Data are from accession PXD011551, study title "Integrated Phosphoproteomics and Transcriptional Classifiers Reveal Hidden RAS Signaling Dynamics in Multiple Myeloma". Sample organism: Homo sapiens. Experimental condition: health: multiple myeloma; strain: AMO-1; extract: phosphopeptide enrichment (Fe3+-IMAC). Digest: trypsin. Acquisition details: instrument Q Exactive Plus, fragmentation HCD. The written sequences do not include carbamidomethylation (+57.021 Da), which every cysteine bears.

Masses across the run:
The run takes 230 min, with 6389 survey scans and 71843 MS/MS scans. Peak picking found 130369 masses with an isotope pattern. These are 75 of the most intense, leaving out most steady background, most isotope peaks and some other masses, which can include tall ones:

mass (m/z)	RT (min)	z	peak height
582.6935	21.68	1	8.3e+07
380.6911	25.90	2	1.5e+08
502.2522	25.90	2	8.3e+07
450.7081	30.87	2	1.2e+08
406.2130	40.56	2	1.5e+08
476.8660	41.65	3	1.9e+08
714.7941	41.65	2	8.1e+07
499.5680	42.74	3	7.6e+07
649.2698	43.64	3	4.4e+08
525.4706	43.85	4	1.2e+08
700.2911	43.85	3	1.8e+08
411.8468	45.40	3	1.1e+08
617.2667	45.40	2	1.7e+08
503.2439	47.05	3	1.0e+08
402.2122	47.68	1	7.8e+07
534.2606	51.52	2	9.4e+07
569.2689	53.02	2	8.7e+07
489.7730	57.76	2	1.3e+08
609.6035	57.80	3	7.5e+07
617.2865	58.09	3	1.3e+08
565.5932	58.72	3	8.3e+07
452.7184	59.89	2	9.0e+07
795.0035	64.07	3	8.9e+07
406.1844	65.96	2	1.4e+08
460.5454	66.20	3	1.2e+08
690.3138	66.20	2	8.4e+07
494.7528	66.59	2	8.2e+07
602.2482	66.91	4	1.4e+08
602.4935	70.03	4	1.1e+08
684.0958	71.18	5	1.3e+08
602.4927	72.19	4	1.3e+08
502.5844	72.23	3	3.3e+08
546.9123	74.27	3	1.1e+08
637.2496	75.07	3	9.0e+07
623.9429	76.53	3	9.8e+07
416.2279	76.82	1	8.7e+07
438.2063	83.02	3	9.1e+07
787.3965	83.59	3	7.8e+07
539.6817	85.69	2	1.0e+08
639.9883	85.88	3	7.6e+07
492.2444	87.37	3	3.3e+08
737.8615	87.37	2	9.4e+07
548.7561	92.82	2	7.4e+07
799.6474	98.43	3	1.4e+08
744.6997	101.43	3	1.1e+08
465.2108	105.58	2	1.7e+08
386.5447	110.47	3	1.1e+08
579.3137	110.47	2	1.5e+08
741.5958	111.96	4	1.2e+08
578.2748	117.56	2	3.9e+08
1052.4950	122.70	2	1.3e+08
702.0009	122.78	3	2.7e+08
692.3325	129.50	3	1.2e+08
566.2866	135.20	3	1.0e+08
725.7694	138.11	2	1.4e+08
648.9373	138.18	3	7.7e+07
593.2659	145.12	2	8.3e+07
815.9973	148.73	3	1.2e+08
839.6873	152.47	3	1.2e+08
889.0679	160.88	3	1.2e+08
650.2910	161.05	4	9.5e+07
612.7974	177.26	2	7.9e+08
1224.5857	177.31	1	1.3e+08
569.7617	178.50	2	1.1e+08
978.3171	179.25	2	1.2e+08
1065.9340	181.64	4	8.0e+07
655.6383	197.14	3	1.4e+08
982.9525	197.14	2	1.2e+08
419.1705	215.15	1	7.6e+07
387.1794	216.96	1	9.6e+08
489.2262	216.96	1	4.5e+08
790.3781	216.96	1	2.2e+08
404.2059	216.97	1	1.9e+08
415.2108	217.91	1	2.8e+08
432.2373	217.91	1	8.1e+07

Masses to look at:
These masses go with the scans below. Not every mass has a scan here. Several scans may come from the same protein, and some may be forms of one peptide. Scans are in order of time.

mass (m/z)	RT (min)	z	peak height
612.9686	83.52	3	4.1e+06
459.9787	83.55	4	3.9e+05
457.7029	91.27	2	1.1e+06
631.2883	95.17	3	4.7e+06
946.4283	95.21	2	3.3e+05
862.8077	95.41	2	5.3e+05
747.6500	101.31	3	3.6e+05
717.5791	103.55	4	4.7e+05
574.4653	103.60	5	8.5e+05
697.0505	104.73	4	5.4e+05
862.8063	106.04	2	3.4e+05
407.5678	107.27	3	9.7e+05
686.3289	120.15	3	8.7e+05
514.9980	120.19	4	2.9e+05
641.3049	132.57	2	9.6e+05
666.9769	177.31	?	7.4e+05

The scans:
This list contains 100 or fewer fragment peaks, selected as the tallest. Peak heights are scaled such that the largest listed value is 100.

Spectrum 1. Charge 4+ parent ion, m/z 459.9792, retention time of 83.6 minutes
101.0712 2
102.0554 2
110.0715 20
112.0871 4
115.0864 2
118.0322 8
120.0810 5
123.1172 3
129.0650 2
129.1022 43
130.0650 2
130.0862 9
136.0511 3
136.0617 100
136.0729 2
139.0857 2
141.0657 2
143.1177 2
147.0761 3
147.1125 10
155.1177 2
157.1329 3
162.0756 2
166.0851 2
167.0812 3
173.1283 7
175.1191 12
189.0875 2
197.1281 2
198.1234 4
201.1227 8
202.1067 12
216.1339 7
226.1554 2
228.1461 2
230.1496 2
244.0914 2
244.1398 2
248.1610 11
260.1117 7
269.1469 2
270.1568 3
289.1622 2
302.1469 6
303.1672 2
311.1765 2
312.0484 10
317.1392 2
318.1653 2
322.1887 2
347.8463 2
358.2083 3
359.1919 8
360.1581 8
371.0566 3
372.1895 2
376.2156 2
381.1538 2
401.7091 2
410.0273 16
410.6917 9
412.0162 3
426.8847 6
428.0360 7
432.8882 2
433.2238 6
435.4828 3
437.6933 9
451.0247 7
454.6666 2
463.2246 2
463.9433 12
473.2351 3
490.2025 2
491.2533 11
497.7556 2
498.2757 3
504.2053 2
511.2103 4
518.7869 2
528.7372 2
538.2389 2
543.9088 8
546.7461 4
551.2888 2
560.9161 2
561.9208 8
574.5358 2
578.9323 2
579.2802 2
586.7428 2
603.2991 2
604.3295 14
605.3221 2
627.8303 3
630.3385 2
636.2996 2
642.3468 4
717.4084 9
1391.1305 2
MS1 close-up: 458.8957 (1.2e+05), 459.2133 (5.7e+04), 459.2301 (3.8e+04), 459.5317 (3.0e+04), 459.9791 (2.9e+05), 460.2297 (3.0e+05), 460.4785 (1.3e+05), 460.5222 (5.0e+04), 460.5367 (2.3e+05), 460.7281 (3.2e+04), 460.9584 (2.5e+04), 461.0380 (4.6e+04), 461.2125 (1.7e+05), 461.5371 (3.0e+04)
Fragment assignments:
- y1 +K, 147.1125
- y2 +T, 248.1610
- y3 +Q, 376.2156
- y4 +D, 491.2533
- y5 +L, 604.3295
- y6 +I, 717.4084
- y11 2+, 627.8303
- b2 +IS, 201.1227
- b8 2+, 437.6933
- b9 2+ +M(+15.99), 511.2103
- y1-H2O, 129.1022
- y1-NH3, 130.0862
- y2-H2O, 230.1496
- y3-H2O, 358.2083
- y3-NH3, 359.1919
- y4-H2O, 473.2351
- b7-H2O 2+, 360.1581
- a2, 173.1283
- p-H3PO4 4+, 435.4828
- internal SSK, 303.1672
- internal PGHM(+15.99)V, 538.2389
- imm Q, 101.0712
- imm H, 110.0715
Leading candidate: ISSKS(+79.97)PGHM(+15.99)VILDQTK - fairly high; alternatively ISS(+79.97)KSPGHM(+15.99)VILDQTK - very low
The fragments leave the site open.
From: SAFB-like transcription modulator (SLTM, Q9NWH9)

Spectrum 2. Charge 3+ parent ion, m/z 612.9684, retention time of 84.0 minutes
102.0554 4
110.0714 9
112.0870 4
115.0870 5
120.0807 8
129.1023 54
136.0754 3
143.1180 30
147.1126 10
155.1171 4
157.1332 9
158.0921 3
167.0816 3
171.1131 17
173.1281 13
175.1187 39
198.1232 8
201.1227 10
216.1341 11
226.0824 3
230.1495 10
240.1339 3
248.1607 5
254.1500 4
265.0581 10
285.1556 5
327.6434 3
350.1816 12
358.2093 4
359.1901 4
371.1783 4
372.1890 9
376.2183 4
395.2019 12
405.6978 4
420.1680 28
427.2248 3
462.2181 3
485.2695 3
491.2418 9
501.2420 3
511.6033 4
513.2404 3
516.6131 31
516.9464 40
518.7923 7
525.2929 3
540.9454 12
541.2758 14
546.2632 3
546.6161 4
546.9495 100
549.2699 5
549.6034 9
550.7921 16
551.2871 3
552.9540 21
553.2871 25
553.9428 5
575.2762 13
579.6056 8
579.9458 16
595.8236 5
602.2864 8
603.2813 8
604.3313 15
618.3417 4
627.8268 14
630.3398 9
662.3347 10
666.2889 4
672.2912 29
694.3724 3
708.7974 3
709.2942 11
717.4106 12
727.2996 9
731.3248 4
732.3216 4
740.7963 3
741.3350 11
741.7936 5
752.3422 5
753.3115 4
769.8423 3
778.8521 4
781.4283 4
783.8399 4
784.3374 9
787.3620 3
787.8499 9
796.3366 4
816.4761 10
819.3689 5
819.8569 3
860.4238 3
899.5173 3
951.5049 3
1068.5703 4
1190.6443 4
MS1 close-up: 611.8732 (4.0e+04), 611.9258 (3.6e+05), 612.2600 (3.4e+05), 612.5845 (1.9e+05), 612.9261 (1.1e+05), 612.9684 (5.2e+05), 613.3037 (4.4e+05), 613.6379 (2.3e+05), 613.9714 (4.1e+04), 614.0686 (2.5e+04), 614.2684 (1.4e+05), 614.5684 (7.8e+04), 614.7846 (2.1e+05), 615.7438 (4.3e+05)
Same neutral mass as scan 1, in a different charge state and at about the same time. Recurring here: that scan's b2, y1, y2, y3, y4, y5, y6 and y11 2+.
Fragment assignments:
- y1 +K, 147.1126
- y2 +T, 248.1607
- y3 +Q, 376.2183
- y4 +D, 491.2418
- y5 +L, 604.3313
- y6 +I, 717.4106
- y7 +V, 816.4761
- y9 2+ +HM(+15.99), 550.7921
- y11 2+ +PG, 627.8268
- y14 3+ +SKS(+79.97), 546.2632
- y15 3+ +S, 575.2762
- b2 +IS, 201.1227
- y1-H2O, 129.1023
- y2-H2O, 230.1495
- y3-H2O, 358.2093
- y3-NH3, 359.1901
- y8-CH4SO, 899.5173
- y9-CH4SO 2+, 518.7923
- y11-CH4SO, 1190.6443
- y12-H3PO4 2+, 662.3347
- b5-H3PO4, 485.2695
- b9-H3PO4 2+, 462.2181
- a2, 173.1281
- imm H, 110.0714
Leading candidate: ISSKS(+79.97)PGHM(+15.99)VILDQTK - fairly high
From: SAFB-like transcription modulator (SLTM, Q9NWH9)

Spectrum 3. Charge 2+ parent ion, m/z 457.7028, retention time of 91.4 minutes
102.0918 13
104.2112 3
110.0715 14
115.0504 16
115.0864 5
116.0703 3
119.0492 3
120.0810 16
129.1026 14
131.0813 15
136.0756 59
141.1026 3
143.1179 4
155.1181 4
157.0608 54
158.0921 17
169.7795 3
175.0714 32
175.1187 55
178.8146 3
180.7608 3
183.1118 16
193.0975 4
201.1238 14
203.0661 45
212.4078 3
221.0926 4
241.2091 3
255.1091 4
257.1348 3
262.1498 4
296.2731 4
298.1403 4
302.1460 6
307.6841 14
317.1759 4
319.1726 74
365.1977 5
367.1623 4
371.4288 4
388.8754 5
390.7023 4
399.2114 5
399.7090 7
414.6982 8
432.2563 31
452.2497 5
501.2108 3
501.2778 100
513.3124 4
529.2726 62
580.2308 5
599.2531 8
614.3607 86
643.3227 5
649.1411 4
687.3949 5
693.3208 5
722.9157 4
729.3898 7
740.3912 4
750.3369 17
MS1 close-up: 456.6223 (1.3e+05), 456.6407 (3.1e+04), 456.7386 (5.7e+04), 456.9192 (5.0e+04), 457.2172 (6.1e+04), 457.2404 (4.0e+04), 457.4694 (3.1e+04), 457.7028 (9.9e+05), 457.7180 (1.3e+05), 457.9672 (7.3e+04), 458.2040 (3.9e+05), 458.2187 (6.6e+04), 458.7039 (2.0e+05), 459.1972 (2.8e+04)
Fragment assignments:
- y1 +R, 175.1187
- y2 +S, 262.1498
- y3 +G, 319.1726
- y4 +L, 432.2563
- y5 +S(+79.97), 599.2531
- b2 +SD, 203.0661
- y1-NH3, 158.0921
- y3-NH3, 302.1460
- y5-H3PO4, 501.2778
- y6-H3PO4, 614.3607
- y6-H3PO4 2+, 307.6841
- y7-H3PO4, 729.3898
- y7-H3PO4 2+, 365.1977
- b3-H2O, 298.1403
- a2, 175.0714
Leading candidate: SDLS(+79.97)LGSR - high
From: Sorting nexin-18 (SNX18, Q96RF0)

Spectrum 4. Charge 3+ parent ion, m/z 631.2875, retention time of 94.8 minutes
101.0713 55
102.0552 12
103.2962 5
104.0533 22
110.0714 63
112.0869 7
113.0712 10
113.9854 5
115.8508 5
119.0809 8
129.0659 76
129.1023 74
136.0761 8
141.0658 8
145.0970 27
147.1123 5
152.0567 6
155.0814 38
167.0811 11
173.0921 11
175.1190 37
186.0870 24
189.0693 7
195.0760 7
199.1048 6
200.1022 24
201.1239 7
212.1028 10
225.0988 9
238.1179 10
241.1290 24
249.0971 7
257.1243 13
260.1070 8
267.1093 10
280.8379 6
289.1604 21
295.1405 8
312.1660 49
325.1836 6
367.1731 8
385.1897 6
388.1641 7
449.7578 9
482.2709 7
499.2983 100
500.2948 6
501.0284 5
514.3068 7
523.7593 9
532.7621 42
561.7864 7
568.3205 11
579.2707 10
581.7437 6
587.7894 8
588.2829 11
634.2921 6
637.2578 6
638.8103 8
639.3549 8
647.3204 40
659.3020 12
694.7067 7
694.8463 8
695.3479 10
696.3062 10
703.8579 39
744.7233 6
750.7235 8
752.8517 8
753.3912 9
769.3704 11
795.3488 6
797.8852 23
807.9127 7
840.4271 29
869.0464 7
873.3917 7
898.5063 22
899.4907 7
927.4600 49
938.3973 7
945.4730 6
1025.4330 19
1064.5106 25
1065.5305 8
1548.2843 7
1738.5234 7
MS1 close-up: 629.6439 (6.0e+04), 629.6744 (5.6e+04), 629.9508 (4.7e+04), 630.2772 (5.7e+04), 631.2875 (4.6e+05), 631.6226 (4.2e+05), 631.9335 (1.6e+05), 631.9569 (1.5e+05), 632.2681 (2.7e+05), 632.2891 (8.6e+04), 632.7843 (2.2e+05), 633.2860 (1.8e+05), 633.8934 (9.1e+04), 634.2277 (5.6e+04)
Fragment assignments:
- y1 +R, 175.1190
- y2 +N, 289.1604
- y4 +PI, 499.2983
- y8, 938.3973
- y9 +S, 1025.4330
- y12 2+ +TQH, 696.3062
- y13 2+ +I, 752.8517
- b2 +AG, 129.0659
- b3 +A, 200.1022
- b4 +G, 257.1243
- b5 +M, 388.1641
- y4-NH3, 482.2709
- y5-H3PO4, 568.3205
- y6-H3PO4, 639.3549
- y7-H3PO4, 753.3912
- y8-H3PO4, 840.4271
- y9-H3PO4, 927.4600
- y10-H3PO4, 1064.5106
- y10-H3PO4 2+, 532.7621
- y12-H3PO4 2+, 647.3204
- y13-H3PO4 2+, 703.8579
- y14-H3PO4 2+, 769.3704
- y15-H3PO4 2+, 797.8852
- y16-H2O 2+, 873.3917
- a2, 101.0713
- internal NA, 186.0870
- internal GM, 189.0693
- internal HS, 225.0988
- internal AGM, 260.1070
- internal TQH, 367.1731
- imm M, 104.0533
- imm H, 110.0714
- imm R-NH3, 112.0869
Leading candidate: AGAGMITQHSSNAS(+79.97)PINR - high
From: SAFB-like transcription modulator (SLTM, Q9NWH9)

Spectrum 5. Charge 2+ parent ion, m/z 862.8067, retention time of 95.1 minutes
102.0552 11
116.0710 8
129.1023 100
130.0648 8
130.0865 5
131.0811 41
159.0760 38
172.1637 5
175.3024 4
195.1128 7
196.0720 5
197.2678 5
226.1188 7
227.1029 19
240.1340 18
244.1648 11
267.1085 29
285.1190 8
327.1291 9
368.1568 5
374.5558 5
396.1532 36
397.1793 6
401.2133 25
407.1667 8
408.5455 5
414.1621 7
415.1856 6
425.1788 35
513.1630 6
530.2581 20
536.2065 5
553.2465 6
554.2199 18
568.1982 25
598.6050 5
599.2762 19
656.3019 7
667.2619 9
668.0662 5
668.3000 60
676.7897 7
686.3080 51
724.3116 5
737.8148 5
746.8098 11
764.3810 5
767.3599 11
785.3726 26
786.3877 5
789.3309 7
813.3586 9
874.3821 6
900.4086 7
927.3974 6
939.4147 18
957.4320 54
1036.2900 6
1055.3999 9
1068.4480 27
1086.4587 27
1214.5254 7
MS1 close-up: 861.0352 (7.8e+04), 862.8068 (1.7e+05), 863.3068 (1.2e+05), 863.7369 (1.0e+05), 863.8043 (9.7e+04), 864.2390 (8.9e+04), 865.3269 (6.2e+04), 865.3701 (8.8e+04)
Fragment assignments:
- y1 +P, 116.0710
- y3 +RE, 401.2133
- y4 +E, 530.2581
- y9, 1055.3999
- b2 +SA, 159.0760
- y2-H2O, 227.1029
- y5-H3PO4, 599.2762
- y6-H3PO4, 686.3080
- y7-H3PO4, 785.3726
- y8-H3PO4, 900.4086
- y9-H3PO4, 957.4320
- y10-H3PO4, 1086.4587
- y12-H3PO4, 1214.5254
- a2, 131.0811
- imm E, 102.0552
Leading candidate: SAS(+79.97)SGAEGDVSS(+79.97)EREP - low; alternatively SASS(+79.97)GAEGDVSS(+79.97)EREP - low
The fragments leave the site open.
From: D-aminoacyl-tRNA deacylase 1 (DTD1, Q8TEA8)

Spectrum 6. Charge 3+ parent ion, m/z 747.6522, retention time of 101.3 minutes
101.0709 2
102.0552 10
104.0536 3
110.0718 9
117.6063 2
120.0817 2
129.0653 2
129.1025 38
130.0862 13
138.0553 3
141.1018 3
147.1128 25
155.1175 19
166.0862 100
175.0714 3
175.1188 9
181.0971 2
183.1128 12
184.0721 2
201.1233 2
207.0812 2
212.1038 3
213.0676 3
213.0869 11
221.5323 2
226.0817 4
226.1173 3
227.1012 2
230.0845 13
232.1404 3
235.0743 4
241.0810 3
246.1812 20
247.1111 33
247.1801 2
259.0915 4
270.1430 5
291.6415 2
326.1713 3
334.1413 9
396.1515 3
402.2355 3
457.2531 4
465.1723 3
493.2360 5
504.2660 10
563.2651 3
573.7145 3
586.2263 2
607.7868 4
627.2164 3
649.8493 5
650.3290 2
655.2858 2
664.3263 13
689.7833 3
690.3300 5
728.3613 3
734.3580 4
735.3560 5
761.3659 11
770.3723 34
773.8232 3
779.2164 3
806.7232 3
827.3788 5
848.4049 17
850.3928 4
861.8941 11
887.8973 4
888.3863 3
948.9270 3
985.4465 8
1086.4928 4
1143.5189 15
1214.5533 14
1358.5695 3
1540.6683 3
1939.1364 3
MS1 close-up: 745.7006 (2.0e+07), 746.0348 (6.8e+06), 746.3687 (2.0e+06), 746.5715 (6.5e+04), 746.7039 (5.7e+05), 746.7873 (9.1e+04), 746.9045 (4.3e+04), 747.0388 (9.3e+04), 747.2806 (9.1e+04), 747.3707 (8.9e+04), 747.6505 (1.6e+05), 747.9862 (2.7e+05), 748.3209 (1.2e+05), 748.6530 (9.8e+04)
Fragment assignments:
- y1 +K, 147.1128
- y2 +V, 246.1812
- y4 +EE, 504.2660
- y6 +AD, 690.3300
- y7 +A, 761.3659
- y8 +S, 848.4049
- y9 +H, 985.4465
- y9 2+, 493.2360
- y10 +T, 1086.4928
- y11 +G, 1143.5189
- y12 +A, 1214.5533
- y12 2+, 607.7868
- y13 2+ +L, 664.3263
- y15 2+ +PD, 770.3723
- y16 2+ +N, 827.3788
- b2 +VM(+15.99), 247.1111
- b3 +S, 334.1413
- y1-H2O, 129.1025
- y1-NH3, 130.0862
- y11-H2O 2+, 563.2651
- y17-H3PO4 2+, 861.8941
- y19-H3PO4 2+, 948.9270
- b2-CH4SO, 183.1128
- b3-CH4SO, 270.1430
- internal AG-CO, 101.0709
- internal AG, 129.0653
- internal SS, 175.0714
- internal M(+15.99)S-CO, 207.0812
- internal NP, 212.1038
- internal PD, 213.0869
- internal M(+15.99)S, 235.0743
- internal EE-H2O, 241.0810
- internal EE, 259.0915
- internal PDL, 326.1713
- imm E, 102.0552
- imm M, 104.0536
- imm H, 110.0718
Leading candidate: VM(+15.99)SSS(+79.97)NPDLAGTHSAADEEVK - medium; alternatively VM(+15.99)SS(+79.97)SNPDLAGTHSAADEEVK - very low
The fragments leave the site open.
From: Dedicator of cytokinesis protein 8 (DOCK8, Q8NF50)

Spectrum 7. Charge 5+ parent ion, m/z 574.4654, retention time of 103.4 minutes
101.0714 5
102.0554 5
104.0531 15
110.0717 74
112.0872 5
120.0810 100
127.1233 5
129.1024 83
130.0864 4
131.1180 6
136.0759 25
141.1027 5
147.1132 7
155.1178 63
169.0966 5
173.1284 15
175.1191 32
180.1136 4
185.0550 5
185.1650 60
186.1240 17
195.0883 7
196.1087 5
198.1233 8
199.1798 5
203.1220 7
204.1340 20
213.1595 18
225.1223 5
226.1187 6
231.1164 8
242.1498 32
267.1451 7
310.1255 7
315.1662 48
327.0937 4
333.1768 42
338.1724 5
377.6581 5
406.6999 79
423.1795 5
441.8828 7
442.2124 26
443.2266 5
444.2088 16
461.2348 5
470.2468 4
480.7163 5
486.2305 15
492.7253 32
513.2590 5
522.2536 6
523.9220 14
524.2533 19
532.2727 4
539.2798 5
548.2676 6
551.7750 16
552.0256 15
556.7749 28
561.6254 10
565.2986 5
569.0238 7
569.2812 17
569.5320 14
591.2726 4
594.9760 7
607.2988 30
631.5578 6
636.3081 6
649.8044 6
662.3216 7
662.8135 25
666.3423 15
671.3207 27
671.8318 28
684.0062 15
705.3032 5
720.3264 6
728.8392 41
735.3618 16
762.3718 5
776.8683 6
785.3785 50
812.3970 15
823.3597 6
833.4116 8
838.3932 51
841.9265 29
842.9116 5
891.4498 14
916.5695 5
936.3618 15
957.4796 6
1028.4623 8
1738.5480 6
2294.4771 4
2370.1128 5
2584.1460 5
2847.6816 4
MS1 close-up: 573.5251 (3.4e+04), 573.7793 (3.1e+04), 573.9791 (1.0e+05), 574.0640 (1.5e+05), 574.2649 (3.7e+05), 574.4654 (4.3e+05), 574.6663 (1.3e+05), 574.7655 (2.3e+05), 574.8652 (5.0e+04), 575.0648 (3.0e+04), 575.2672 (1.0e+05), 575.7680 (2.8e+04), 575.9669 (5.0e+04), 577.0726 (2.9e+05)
Fragment assignments:
- y1 +R, 175.1191
- y5 2+, 338.1724
- y6 +H, 812.3970
- y6 2+, 406.6999
- y8 2+ +GD, 492.7253
- y9 2+ +K, 556.7749
- y10 2+ +T, 607.2988
- y11 2+ +Q, 671.3207
- y12 2+ +D, 728.8392
- y12 3+, 486.2305
- y13 2+ +L, 785.3785
- y13 3+, 523.9220
- y14 2+ +I, 841.9265
- y14 3+, 561.6254
- y15 2+ +V, 891.4498
- y17 3+ +HM, 684.0062
- y19 3+ +PG, 735.3618
- y9-NH3 2+, 548.2676
- y11-H2O 2+, 662.3216
- y11-NH3 2+, 662.8135
- y12-NH3 2+, 720.3264
- y13-NH3 2+, 776.8683
- y14-NH3 2+, 833.4116
- internal PGHM, 423.1795
- internal PGHMV, 522.2536
- imm Q, 101.0714
- imm M, 104.0531
- imm H, 110.0717
- imm R-NH3, 112.0872
- y13 3+ isotope, 524.2533
Leading candidate: IS(+79.97)SKS(+79.97)PGHMVILDQTKGDHCRPSR isolated at M+2 - low; alternatively ISS(+79.97)KS(+79.97)PGHMVILDQTKGDHCRPSR isolated at M+2 - very low; alternatively IS(+79.97)S(+79.97)KSPGHMVILDQTKGDHCRPSR isolated at M+2 - very low
The fragments leave the site open.
From: SAFB-like transcription modulator (SLTM, Q9NWH9)

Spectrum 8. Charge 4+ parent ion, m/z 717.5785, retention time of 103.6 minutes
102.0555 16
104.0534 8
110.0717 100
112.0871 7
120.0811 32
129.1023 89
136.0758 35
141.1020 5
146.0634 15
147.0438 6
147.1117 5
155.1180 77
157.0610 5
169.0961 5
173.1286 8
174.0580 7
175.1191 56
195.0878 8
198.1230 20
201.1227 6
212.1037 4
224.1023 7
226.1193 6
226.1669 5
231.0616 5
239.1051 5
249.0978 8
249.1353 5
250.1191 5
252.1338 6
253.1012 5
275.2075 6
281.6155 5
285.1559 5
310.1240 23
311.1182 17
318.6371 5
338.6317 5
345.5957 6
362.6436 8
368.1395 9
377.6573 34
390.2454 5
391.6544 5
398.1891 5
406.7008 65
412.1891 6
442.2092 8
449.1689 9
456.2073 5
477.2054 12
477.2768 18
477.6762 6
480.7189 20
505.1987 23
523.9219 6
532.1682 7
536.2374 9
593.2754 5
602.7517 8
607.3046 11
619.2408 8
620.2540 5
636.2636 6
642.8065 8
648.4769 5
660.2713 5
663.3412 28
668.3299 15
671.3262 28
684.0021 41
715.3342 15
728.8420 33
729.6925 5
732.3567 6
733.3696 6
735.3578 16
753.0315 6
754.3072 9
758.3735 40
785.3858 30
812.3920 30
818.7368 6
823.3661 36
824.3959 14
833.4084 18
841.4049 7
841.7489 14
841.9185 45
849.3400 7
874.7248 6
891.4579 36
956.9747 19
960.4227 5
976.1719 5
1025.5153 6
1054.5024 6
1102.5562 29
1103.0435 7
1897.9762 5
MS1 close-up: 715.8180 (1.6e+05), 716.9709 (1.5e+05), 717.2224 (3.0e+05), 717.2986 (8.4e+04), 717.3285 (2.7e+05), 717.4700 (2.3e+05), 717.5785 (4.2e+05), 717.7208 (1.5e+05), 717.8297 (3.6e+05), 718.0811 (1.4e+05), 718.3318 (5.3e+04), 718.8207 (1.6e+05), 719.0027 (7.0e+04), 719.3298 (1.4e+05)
Fragment assignments:
- y1 +R, 175.1191
- y6, 812.3920
- y6 2+, 406.7008
- y10 2+, 607.3046
- y11 2+ +Q, 671.3262
- y12 2+ +D, 728.8420
- y13 2+ +L, 785.3858
- y13 3+, 523.9219
- y14 2+ +I, 841.9185
- y15 2+ +V, 891.4579
- y16 2+ +M, 956.9747
- y17 2+ +H, 1025.5153
- y17 3+, 684.0021
- y19 2+ +PG, 1102.5562
- y19 3+, 735.3578
- b2 +IS, 201.1227
- b8 2+, 477.6762
- y6-NH3 2+, 398.1891
- y14-NH3 2+, 833.4084
- a2, 173.1286
- imm M, 104.0534
- imm H, 110.0717
- imm R-NH3, 112.0871
Leading candidate: ISS(+79.97)KS(+79.97)PGHMVILDQTKGDHCRPSR isolated at M+1 - fairly high; alternatively IS(+79.97)SKS(+79.97)PGHMVILDQTKGDHCRPSR isolated at M+1 - very low
The fragments leave the site open.
From: SAFB-like transcription modulator (SLTM, Q9NWH9)

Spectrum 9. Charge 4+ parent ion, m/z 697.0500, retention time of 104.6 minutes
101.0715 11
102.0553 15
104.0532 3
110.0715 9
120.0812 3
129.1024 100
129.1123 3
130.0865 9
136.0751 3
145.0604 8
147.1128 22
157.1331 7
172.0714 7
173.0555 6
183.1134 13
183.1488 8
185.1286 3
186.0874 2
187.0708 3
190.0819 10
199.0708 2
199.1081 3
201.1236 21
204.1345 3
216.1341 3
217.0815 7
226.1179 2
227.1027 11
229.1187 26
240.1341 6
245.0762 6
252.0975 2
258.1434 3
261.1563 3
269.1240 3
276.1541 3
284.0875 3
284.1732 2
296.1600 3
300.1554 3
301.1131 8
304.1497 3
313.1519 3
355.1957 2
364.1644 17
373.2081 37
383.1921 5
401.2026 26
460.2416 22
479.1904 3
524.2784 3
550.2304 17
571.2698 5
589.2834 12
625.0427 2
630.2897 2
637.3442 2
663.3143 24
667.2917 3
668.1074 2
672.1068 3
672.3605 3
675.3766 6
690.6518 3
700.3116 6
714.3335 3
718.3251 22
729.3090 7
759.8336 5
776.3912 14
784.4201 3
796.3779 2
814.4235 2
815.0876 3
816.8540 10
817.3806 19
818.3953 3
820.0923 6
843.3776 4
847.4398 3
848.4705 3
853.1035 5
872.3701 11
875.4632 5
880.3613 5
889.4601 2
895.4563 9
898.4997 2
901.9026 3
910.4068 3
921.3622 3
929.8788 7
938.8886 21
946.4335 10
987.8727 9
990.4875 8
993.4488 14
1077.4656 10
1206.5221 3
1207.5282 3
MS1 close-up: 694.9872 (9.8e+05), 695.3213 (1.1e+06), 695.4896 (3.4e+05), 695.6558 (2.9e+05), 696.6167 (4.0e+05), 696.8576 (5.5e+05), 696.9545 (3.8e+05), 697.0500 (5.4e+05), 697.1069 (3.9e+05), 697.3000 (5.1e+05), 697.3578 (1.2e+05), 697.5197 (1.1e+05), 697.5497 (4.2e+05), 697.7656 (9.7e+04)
Fragment assignments:
- y1 +K, 147.1128
- y2 +H, 284.1732
- y6, 714.3335
- y7 +E, 843.3776
- y18 3+, 729.3090
- b2 +DG, 173.0555
- b3 +Q, 301.1131
- b23 3+, 880.3613
- y1-H2O, 129.1024
- y1-NH3, 130.0865
- y15-NH3 2+, 901.9026
- b3-NH3, 284.0875
- a2, 145.0604
- imm Q, 101.0715
- imm E, 102.0553
- imm M, 104.0532
- imm H, 110.0715
- imm Y, 136.0751
Leading candidate: DGQDAIAQS(+79.97)PEKESKDYEMNANHK - medium; alternatively DGQDAIAQSPEKES(+79.97)KDYEMNANHK - very low; alternatively DGQDAIAQSPEKESKDY(+79.97)EMNANHK - very low
The fragments leave the site open.
From: SAFB-like transcription modulator (SLTM, Q9NWH9)

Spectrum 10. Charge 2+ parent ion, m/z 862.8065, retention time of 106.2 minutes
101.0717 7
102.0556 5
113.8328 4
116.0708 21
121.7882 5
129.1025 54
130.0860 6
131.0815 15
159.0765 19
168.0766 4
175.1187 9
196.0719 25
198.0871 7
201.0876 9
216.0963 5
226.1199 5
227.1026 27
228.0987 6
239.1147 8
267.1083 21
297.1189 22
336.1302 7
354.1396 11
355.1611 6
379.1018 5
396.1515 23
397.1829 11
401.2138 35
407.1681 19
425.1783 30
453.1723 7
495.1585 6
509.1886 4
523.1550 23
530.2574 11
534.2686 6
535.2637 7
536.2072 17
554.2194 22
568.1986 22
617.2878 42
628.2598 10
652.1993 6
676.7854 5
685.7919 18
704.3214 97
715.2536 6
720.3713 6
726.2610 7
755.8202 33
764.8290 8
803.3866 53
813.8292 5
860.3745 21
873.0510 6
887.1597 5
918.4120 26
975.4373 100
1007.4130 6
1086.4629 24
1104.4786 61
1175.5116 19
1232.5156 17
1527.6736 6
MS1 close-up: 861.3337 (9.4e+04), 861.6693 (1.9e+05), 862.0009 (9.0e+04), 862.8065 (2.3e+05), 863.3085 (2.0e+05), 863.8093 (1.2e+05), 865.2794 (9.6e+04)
Fragment assignments:
- y1 +P, 116.0708
- y3 +RE, 401.2138
- y4 +E, 530.2574
- y5 +S, 617.2878
- y6 +S, 704.3214
- y7 +V, 803.3866
- y8 +D, 918.4120
- y9 +G, 975.4373
- y10 +E, 1104.4786
- y11 +A, 1175.5116
- b2 +SA, 159.0765
- y2-H2O, 227.1026
- y10-H2O, 1086.4629
- b3-H3PO4, 228.0987
- b6-H3PO4, 523.1550
- b7-H3PO4, 652.1993
- a2, 131.0815
- internal AE, 201.0876
- imm E, 102.0556
Leading candidate: SAS(+79.97)S(+79.97)GAEGDVSSEREP - fairly high
From: D-aminoacyl-tRNA deacylase 1 (DTD1, Q8TEA8)

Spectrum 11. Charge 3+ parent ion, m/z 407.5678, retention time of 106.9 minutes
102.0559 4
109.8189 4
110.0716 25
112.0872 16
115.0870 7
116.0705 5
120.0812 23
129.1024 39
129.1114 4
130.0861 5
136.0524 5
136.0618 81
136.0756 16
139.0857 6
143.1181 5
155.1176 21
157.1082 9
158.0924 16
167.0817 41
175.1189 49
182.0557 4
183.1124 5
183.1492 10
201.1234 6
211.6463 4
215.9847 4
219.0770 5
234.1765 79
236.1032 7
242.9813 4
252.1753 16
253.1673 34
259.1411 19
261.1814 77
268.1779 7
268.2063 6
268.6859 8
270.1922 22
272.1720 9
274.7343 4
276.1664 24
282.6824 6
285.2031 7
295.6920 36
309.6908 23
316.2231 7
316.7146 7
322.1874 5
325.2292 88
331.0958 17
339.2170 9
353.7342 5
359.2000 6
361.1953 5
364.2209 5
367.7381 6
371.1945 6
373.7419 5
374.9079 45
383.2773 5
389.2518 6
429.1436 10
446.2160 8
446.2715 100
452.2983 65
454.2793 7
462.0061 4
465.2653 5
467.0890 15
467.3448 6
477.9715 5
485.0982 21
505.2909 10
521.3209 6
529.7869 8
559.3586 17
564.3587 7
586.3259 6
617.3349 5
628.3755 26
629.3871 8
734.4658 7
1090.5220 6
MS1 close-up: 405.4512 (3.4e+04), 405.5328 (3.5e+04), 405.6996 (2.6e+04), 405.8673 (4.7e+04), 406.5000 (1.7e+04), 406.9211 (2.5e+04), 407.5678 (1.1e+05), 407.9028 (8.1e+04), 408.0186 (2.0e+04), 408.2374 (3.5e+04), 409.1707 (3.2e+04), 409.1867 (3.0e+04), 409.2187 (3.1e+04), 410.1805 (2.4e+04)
Fragment assignments:
- y1 +R, 175.1189
- y2 +T, 276.1664
- y3 +I, 389.2518
- y4 +G, 446.2715
- y5 +L, 559.3586
- b2 +RK, 285.2031
- y1-H2O, 157.1082
- y1-NH3, 158.0924
- y2-NH3, 259.1411
- y6-H3PO4, 628.3755
- b2-NH3, 268.1779
- b5-H3PO4, 564.3587
- b5-H3PO4 2+, 282.6824
- b7-H3PO4, 734.4658
- b7-H3PO4 2+, 367.7381
- a1, 129.1114
- p-H3PO4 3+, 374.9079
- imm R-NH3, 112.0872
Leading candidate: RKPLS(+79.97)LGITR - high
From: NACHT, LRR and PYD domains-containing protein 2 (NLRP2, Q9NX02)

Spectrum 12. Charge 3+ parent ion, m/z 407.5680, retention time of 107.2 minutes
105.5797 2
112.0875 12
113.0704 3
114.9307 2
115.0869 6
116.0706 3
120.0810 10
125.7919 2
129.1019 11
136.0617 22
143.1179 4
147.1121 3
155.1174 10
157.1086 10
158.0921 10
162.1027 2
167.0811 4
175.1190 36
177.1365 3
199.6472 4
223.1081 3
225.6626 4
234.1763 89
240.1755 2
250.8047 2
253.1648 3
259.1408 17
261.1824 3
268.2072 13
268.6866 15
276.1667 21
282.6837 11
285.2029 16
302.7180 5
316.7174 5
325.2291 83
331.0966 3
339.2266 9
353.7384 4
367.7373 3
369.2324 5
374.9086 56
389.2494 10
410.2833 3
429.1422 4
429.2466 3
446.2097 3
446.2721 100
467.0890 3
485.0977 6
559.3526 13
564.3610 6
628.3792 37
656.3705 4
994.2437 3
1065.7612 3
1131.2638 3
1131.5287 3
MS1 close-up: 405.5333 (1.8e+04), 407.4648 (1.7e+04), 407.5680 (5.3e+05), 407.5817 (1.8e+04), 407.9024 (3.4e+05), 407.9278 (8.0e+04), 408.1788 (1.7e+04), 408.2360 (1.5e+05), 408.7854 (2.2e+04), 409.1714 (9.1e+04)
The same precursor as scan 11 and at about the same time. Shared peaks include scan 11's b2, y1, y2, y3, y4 and y5.
Fragment assignments:
- y1 +R, 175.1190
- y2 +T, 276.1667
- y3 +I, 389.2494
- y4 +G, 446.2721
- y5 +L, 559.3526
- b2 +RK, 285.2029
- y1-H2O, 157.1086
- y1-NH3, 158.0921
- y2-NH3, 259.1408
- y4-NH3, 429.2466
- y6-H3PO4, 628.3792
- b5-H3PO4, 564.3610
- b5-H3PO4 2+, 282.6837
- b6-H3PO4 2+, 339.2266
- b7-H3PO4 2+, 367.7373
- p-H3PO4 3+, 374.9086
- imm R-NH3, 112.0875
Leading candidate: RKPLS(+79.97)LGITR - high
From: NACHT, LRR and PYD domains-containing protein 2 (NLRP2, Q9NX02)

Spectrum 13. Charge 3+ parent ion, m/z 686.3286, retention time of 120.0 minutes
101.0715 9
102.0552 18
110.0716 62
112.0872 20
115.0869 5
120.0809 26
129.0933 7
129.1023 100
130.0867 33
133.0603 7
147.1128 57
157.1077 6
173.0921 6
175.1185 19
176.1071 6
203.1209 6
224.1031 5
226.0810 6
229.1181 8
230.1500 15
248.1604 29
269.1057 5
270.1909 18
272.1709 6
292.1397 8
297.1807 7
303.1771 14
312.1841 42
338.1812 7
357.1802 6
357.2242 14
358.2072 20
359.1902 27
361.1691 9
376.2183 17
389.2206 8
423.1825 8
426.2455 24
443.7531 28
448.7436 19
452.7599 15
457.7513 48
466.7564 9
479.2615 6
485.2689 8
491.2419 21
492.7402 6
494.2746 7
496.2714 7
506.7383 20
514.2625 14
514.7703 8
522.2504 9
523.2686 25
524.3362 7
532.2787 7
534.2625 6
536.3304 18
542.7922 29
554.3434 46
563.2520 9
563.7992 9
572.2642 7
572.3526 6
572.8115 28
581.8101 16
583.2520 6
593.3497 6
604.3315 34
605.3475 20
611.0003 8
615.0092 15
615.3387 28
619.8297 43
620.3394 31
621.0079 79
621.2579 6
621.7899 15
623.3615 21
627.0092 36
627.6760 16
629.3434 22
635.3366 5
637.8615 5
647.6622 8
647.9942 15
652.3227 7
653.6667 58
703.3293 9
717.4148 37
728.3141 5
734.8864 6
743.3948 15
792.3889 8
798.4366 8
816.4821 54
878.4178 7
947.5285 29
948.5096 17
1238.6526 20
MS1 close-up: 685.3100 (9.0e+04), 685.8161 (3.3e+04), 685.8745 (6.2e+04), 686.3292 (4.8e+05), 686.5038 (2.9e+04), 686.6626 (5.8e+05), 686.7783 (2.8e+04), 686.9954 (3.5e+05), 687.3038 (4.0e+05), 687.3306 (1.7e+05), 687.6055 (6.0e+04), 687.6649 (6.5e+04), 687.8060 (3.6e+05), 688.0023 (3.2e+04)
Compared with scan 1, this peptide measures about 220.08 Da heavier. The peaks in common include scan 1's y1, y2, y3, y4, y5 and y6. Shifted by that mass, divided by the ion's charge: that scan's b9 2+ to 621.2579 (b10 2+ here).
Fragment assignments:
- y1 +K, 147.1128
- y2 +T, 248.1604
- y3 +Q, 376.2183
- y4 +D, 491.2419
- y5 +L, 604.3315
- y6 +I, 717.4148
- y7 +V, 816.4821
- y8 +M, 947.5285
- y9 2+ +H, 542.7922
- y11 +PG, 1238.6526
- y11 2+, 619.8297
- y12 2+ +S(+79.97), 703.3293
- b2 +RI, 270.1909
- b3 +S, 357.2242
- b5 +S(+79.97)K, 652.3227
- b10 2+, 621.2579
- y1-H2O, 129.1023
- y1-NH3, 130.0867
- y2-H2O, 230.1500
- y3-H2O, 358.2072
- y3-NH3, 359.1902
- b4-H3PO4, 426.2455
- b5-H3PO4, 554.3434
- b6-H3PO4 2+, 361.1691
- b9-H3PO4 2+, 506.7383
- b10-H3PO4 2+, 572.2642
- b11-H3PO4 2+, 621.7899
- b13-H3PO4 2+, 734.8864
- b14-H3PO4 2+, 792.3889
- p-H3PO4 3+, 653.6667
- internal LD, 229.1181
- internal HM, 269.1057
- internal PGH, 292.1397
- internal PGHM, 423.1825
- internal PGHMV, 522.2504
- internal PGHMVI, 635.3366
- imm Q, 101.0715
- imm H, 110.0716
- imm R-NH3, 112.0872
Leading candidate: RISS(+79.97)KS(+79.97)PGHMVILDQTK - fairly high
From: SAFB-like transcription modulator (SLTM, Q9NWH9)

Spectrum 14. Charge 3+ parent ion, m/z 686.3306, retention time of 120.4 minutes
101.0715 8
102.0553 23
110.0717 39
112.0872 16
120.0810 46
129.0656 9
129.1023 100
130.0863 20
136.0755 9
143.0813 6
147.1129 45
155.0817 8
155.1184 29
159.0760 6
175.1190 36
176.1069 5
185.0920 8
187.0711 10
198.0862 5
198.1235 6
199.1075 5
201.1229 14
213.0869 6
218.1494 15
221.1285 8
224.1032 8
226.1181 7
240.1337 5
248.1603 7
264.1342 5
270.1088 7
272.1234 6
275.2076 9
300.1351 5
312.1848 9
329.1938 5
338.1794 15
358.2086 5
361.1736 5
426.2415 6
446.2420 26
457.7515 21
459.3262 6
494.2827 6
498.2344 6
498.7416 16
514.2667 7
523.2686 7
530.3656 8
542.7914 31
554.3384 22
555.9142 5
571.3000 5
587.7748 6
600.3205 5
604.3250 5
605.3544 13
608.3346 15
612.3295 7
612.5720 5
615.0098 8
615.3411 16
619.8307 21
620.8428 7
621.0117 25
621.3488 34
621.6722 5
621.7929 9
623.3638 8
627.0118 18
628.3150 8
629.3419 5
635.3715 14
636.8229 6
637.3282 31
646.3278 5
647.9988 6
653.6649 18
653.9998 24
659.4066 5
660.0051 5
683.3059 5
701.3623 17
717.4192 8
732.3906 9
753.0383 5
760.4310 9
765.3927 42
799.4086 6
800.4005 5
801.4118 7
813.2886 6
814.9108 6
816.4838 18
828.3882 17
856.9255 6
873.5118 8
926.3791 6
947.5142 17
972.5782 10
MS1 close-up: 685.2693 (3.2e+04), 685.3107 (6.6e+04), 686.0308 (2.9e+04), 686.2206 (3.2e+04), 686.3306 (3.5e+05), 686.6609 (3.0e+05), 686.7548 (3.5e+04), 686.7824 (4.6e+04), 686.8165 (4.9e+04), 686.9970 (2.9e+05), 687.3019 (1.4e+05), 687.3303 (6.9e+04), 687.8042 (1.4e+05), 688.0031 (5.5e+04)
Same precursor as scan 13 and at about the same time. Shared peaks include scan 13's y1, y2, y5, y6, y7, y8, y9 2+ and y11 2+.
Fragment assignments:
- y1 +K, 147.1129
- y2 +T, 248.1603
- y5 +LDQ, 604.3250
- y6 +I, 717.4192
- y7 +V, 816.4838
- y8 +M, 947.5142
- y9 2+ +H, 542.7914
- y10 2+ +G, 571.3000
- y11 2+ +P, 619.8307
- y1-H2O, 129.1023
- y1-NH3, 130.0863
- y3-H2O, 358.2086
- b4-H3PO4, 426.2415
- b5-H3PO4, 554.3384
- b6-H3PO4 2+, 361.1736
- b11-H3PO4 2+, 621.7929
- p-H3PO4 3+, 653.6649
- imm Q, 101.0715
- imm H, 110.0717
- imm R-NH3, 112.0872
- p-H3PO4 3+ isotope, 653.9998
Leading candidate: RISS(+79.97)KS(+79.97)PGHMVILDQTK - low; alternatively RIS(+79.97)SKS(+79.97)PGHMVILDQTK - low
The fragments leave the site open.
From: SAFB-like transcription modulator (SLTM, Q9NWH9)

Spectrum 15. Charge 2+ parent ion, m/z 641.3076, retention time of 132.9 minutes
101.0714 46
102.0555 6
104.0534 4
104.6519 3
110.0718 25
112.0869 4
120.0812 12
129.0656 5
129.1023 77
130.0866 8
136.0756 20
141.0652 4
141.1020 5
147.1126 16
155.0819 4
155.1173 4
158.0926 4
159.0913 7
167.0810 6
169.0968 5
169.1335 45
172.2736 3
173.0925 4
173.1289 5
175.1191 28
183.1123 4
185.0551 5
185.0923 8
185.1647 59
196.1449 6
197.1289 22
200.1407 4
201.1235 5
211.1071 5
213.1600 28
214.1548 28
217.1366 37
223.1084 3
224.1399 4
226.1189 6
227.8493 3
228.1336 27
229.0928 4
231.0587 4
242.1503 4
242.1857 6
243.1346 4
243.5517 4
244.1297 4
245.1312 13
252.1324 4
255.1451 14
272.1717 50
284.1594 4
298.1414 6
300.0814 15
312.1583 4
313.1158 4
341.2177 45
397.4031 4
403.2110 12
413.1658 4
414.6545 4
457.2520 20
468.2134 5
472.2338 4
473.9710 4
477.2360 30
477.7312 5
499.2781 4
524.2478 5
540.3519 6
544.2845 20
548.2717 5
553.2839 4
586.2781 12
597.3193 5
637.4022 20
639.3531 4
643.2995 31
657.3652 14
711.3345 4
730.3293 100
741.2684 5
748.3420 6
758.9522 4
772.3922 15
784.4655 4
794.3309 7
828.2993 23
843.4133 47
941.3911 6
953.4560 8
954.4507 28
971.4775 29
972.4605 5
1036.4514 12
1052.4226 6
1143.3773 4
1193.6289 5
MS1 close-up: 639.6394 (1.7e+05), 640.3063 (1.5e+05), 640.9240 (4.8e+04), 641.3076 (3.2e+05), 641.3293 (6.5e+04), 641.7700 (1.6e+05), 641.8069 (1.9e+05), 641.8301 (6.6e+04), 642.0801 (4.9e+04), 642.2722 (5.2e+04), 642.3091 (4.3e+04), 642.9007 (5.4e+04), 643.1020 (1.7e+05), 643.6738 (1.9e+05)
Fragment assignments:
- y1 +R, 175.1191
- y2 +P, 272.1717
- y3 +M, 403.2110
- y6 +GNS(+79.97), 741.2684
- y7 +S, 828.2993
- y7 2+, 414.6545
- y8 +I, 941.3911
- b2 +IV, 213.1600
- b3 +Q, 341.2177
- y1-NH3, 158.0926
- y2-NH3, 255.1451
- y4-H3PO4, 472.2338
- y5-H3PO4, 586.2781
- y6-H3PO4, 643.2995
- y7-H3PO4, 730.3293
- y8-H3PO4, 843.4133
- y9-H3PO4, 971.4775
- y9-NH3, 1052.4226
- a2, 185.1647
- imm Q, 101.0714
- imm M, 104.0534
- imm R-NH3, 112.0869
Leading candidate: IVQISGNS(+79.97)MPR - high
From: SAFB-like transcription modulator (SLTM, Q9NWH9)

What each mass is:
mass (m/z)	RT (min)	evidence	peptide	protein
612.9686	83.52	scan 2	ISSKS(+79.97)PGHM(+15.99)VILDQTK	SLTM
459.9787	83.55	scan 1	ISSKS(+79.97)PGHM(+15.99)VILDQTK (site uncertain)	SLTM
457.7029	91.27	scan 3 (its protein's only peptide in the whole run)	SDLS(+79.97)LGSR	SNX18 (rests on one peptide)
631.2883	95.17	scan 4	AGAGMITQHSSNAS(+79.97)PINR	SLTM
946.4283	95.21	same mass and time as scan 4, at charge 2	AGAGMITQHSSNAS(+79.97)PINR	SLTM
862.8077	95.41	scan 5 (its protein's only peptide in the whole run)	SAS(+79.97)SGAEGDVSS(+79.97)EREP (site uncertain)	DTD1 (rests on one peptide)
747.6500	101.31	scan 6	VM(+15.99)SSS(+79.97)NPDLAGTHSAADEEVK (site uncertain)	DOCK8
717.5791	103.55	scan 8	ISS(+79.97)KS(+79.97)PGHMVILDQTKGDHCRPSR isolated at M+1 (site uncertain)	SLTM
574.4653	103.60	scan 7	IS(+79.97)SKS(+79.97)PGHMVILDQTKGDHCRPSR isolated at M+2 (site uncertain)	SLTM
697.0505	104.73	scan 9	DGQDAIAQS(+79.97)PEKESKDYEMNANHK (site uncertain)	SLTM
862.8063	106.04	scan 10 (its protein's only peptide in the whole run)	SAS(+79.97)S(+79.97)GAEGDVSSEREP	DTD1 (rests on one peptide)
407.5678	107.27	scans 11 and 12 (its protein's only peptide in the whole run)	RKPLS(+79.97)LGITR	NLRP2 (rests on one peptide)
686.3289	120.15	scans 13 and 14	RISS(+79.97)KS(+79.97)PGHMVILDQTK	SLTM
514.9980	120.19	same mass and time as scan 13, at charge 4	RISS(+79.97)KS(+79.97)PGHMVILDQTK	SLTM
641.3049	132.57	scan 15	IVQISGNS(+79.97)MPR	SLTM
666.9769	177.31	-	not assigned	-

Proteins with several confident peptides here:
- Scans 1, 2, 4, 7, 8, 9, 13, 14 and 15: 6 peptides of SAFB-like transcription modulator (SLTM, Q9NWH9). These scans cover residues 281-304, 548-572 and 989-1017 of its 1034 residues.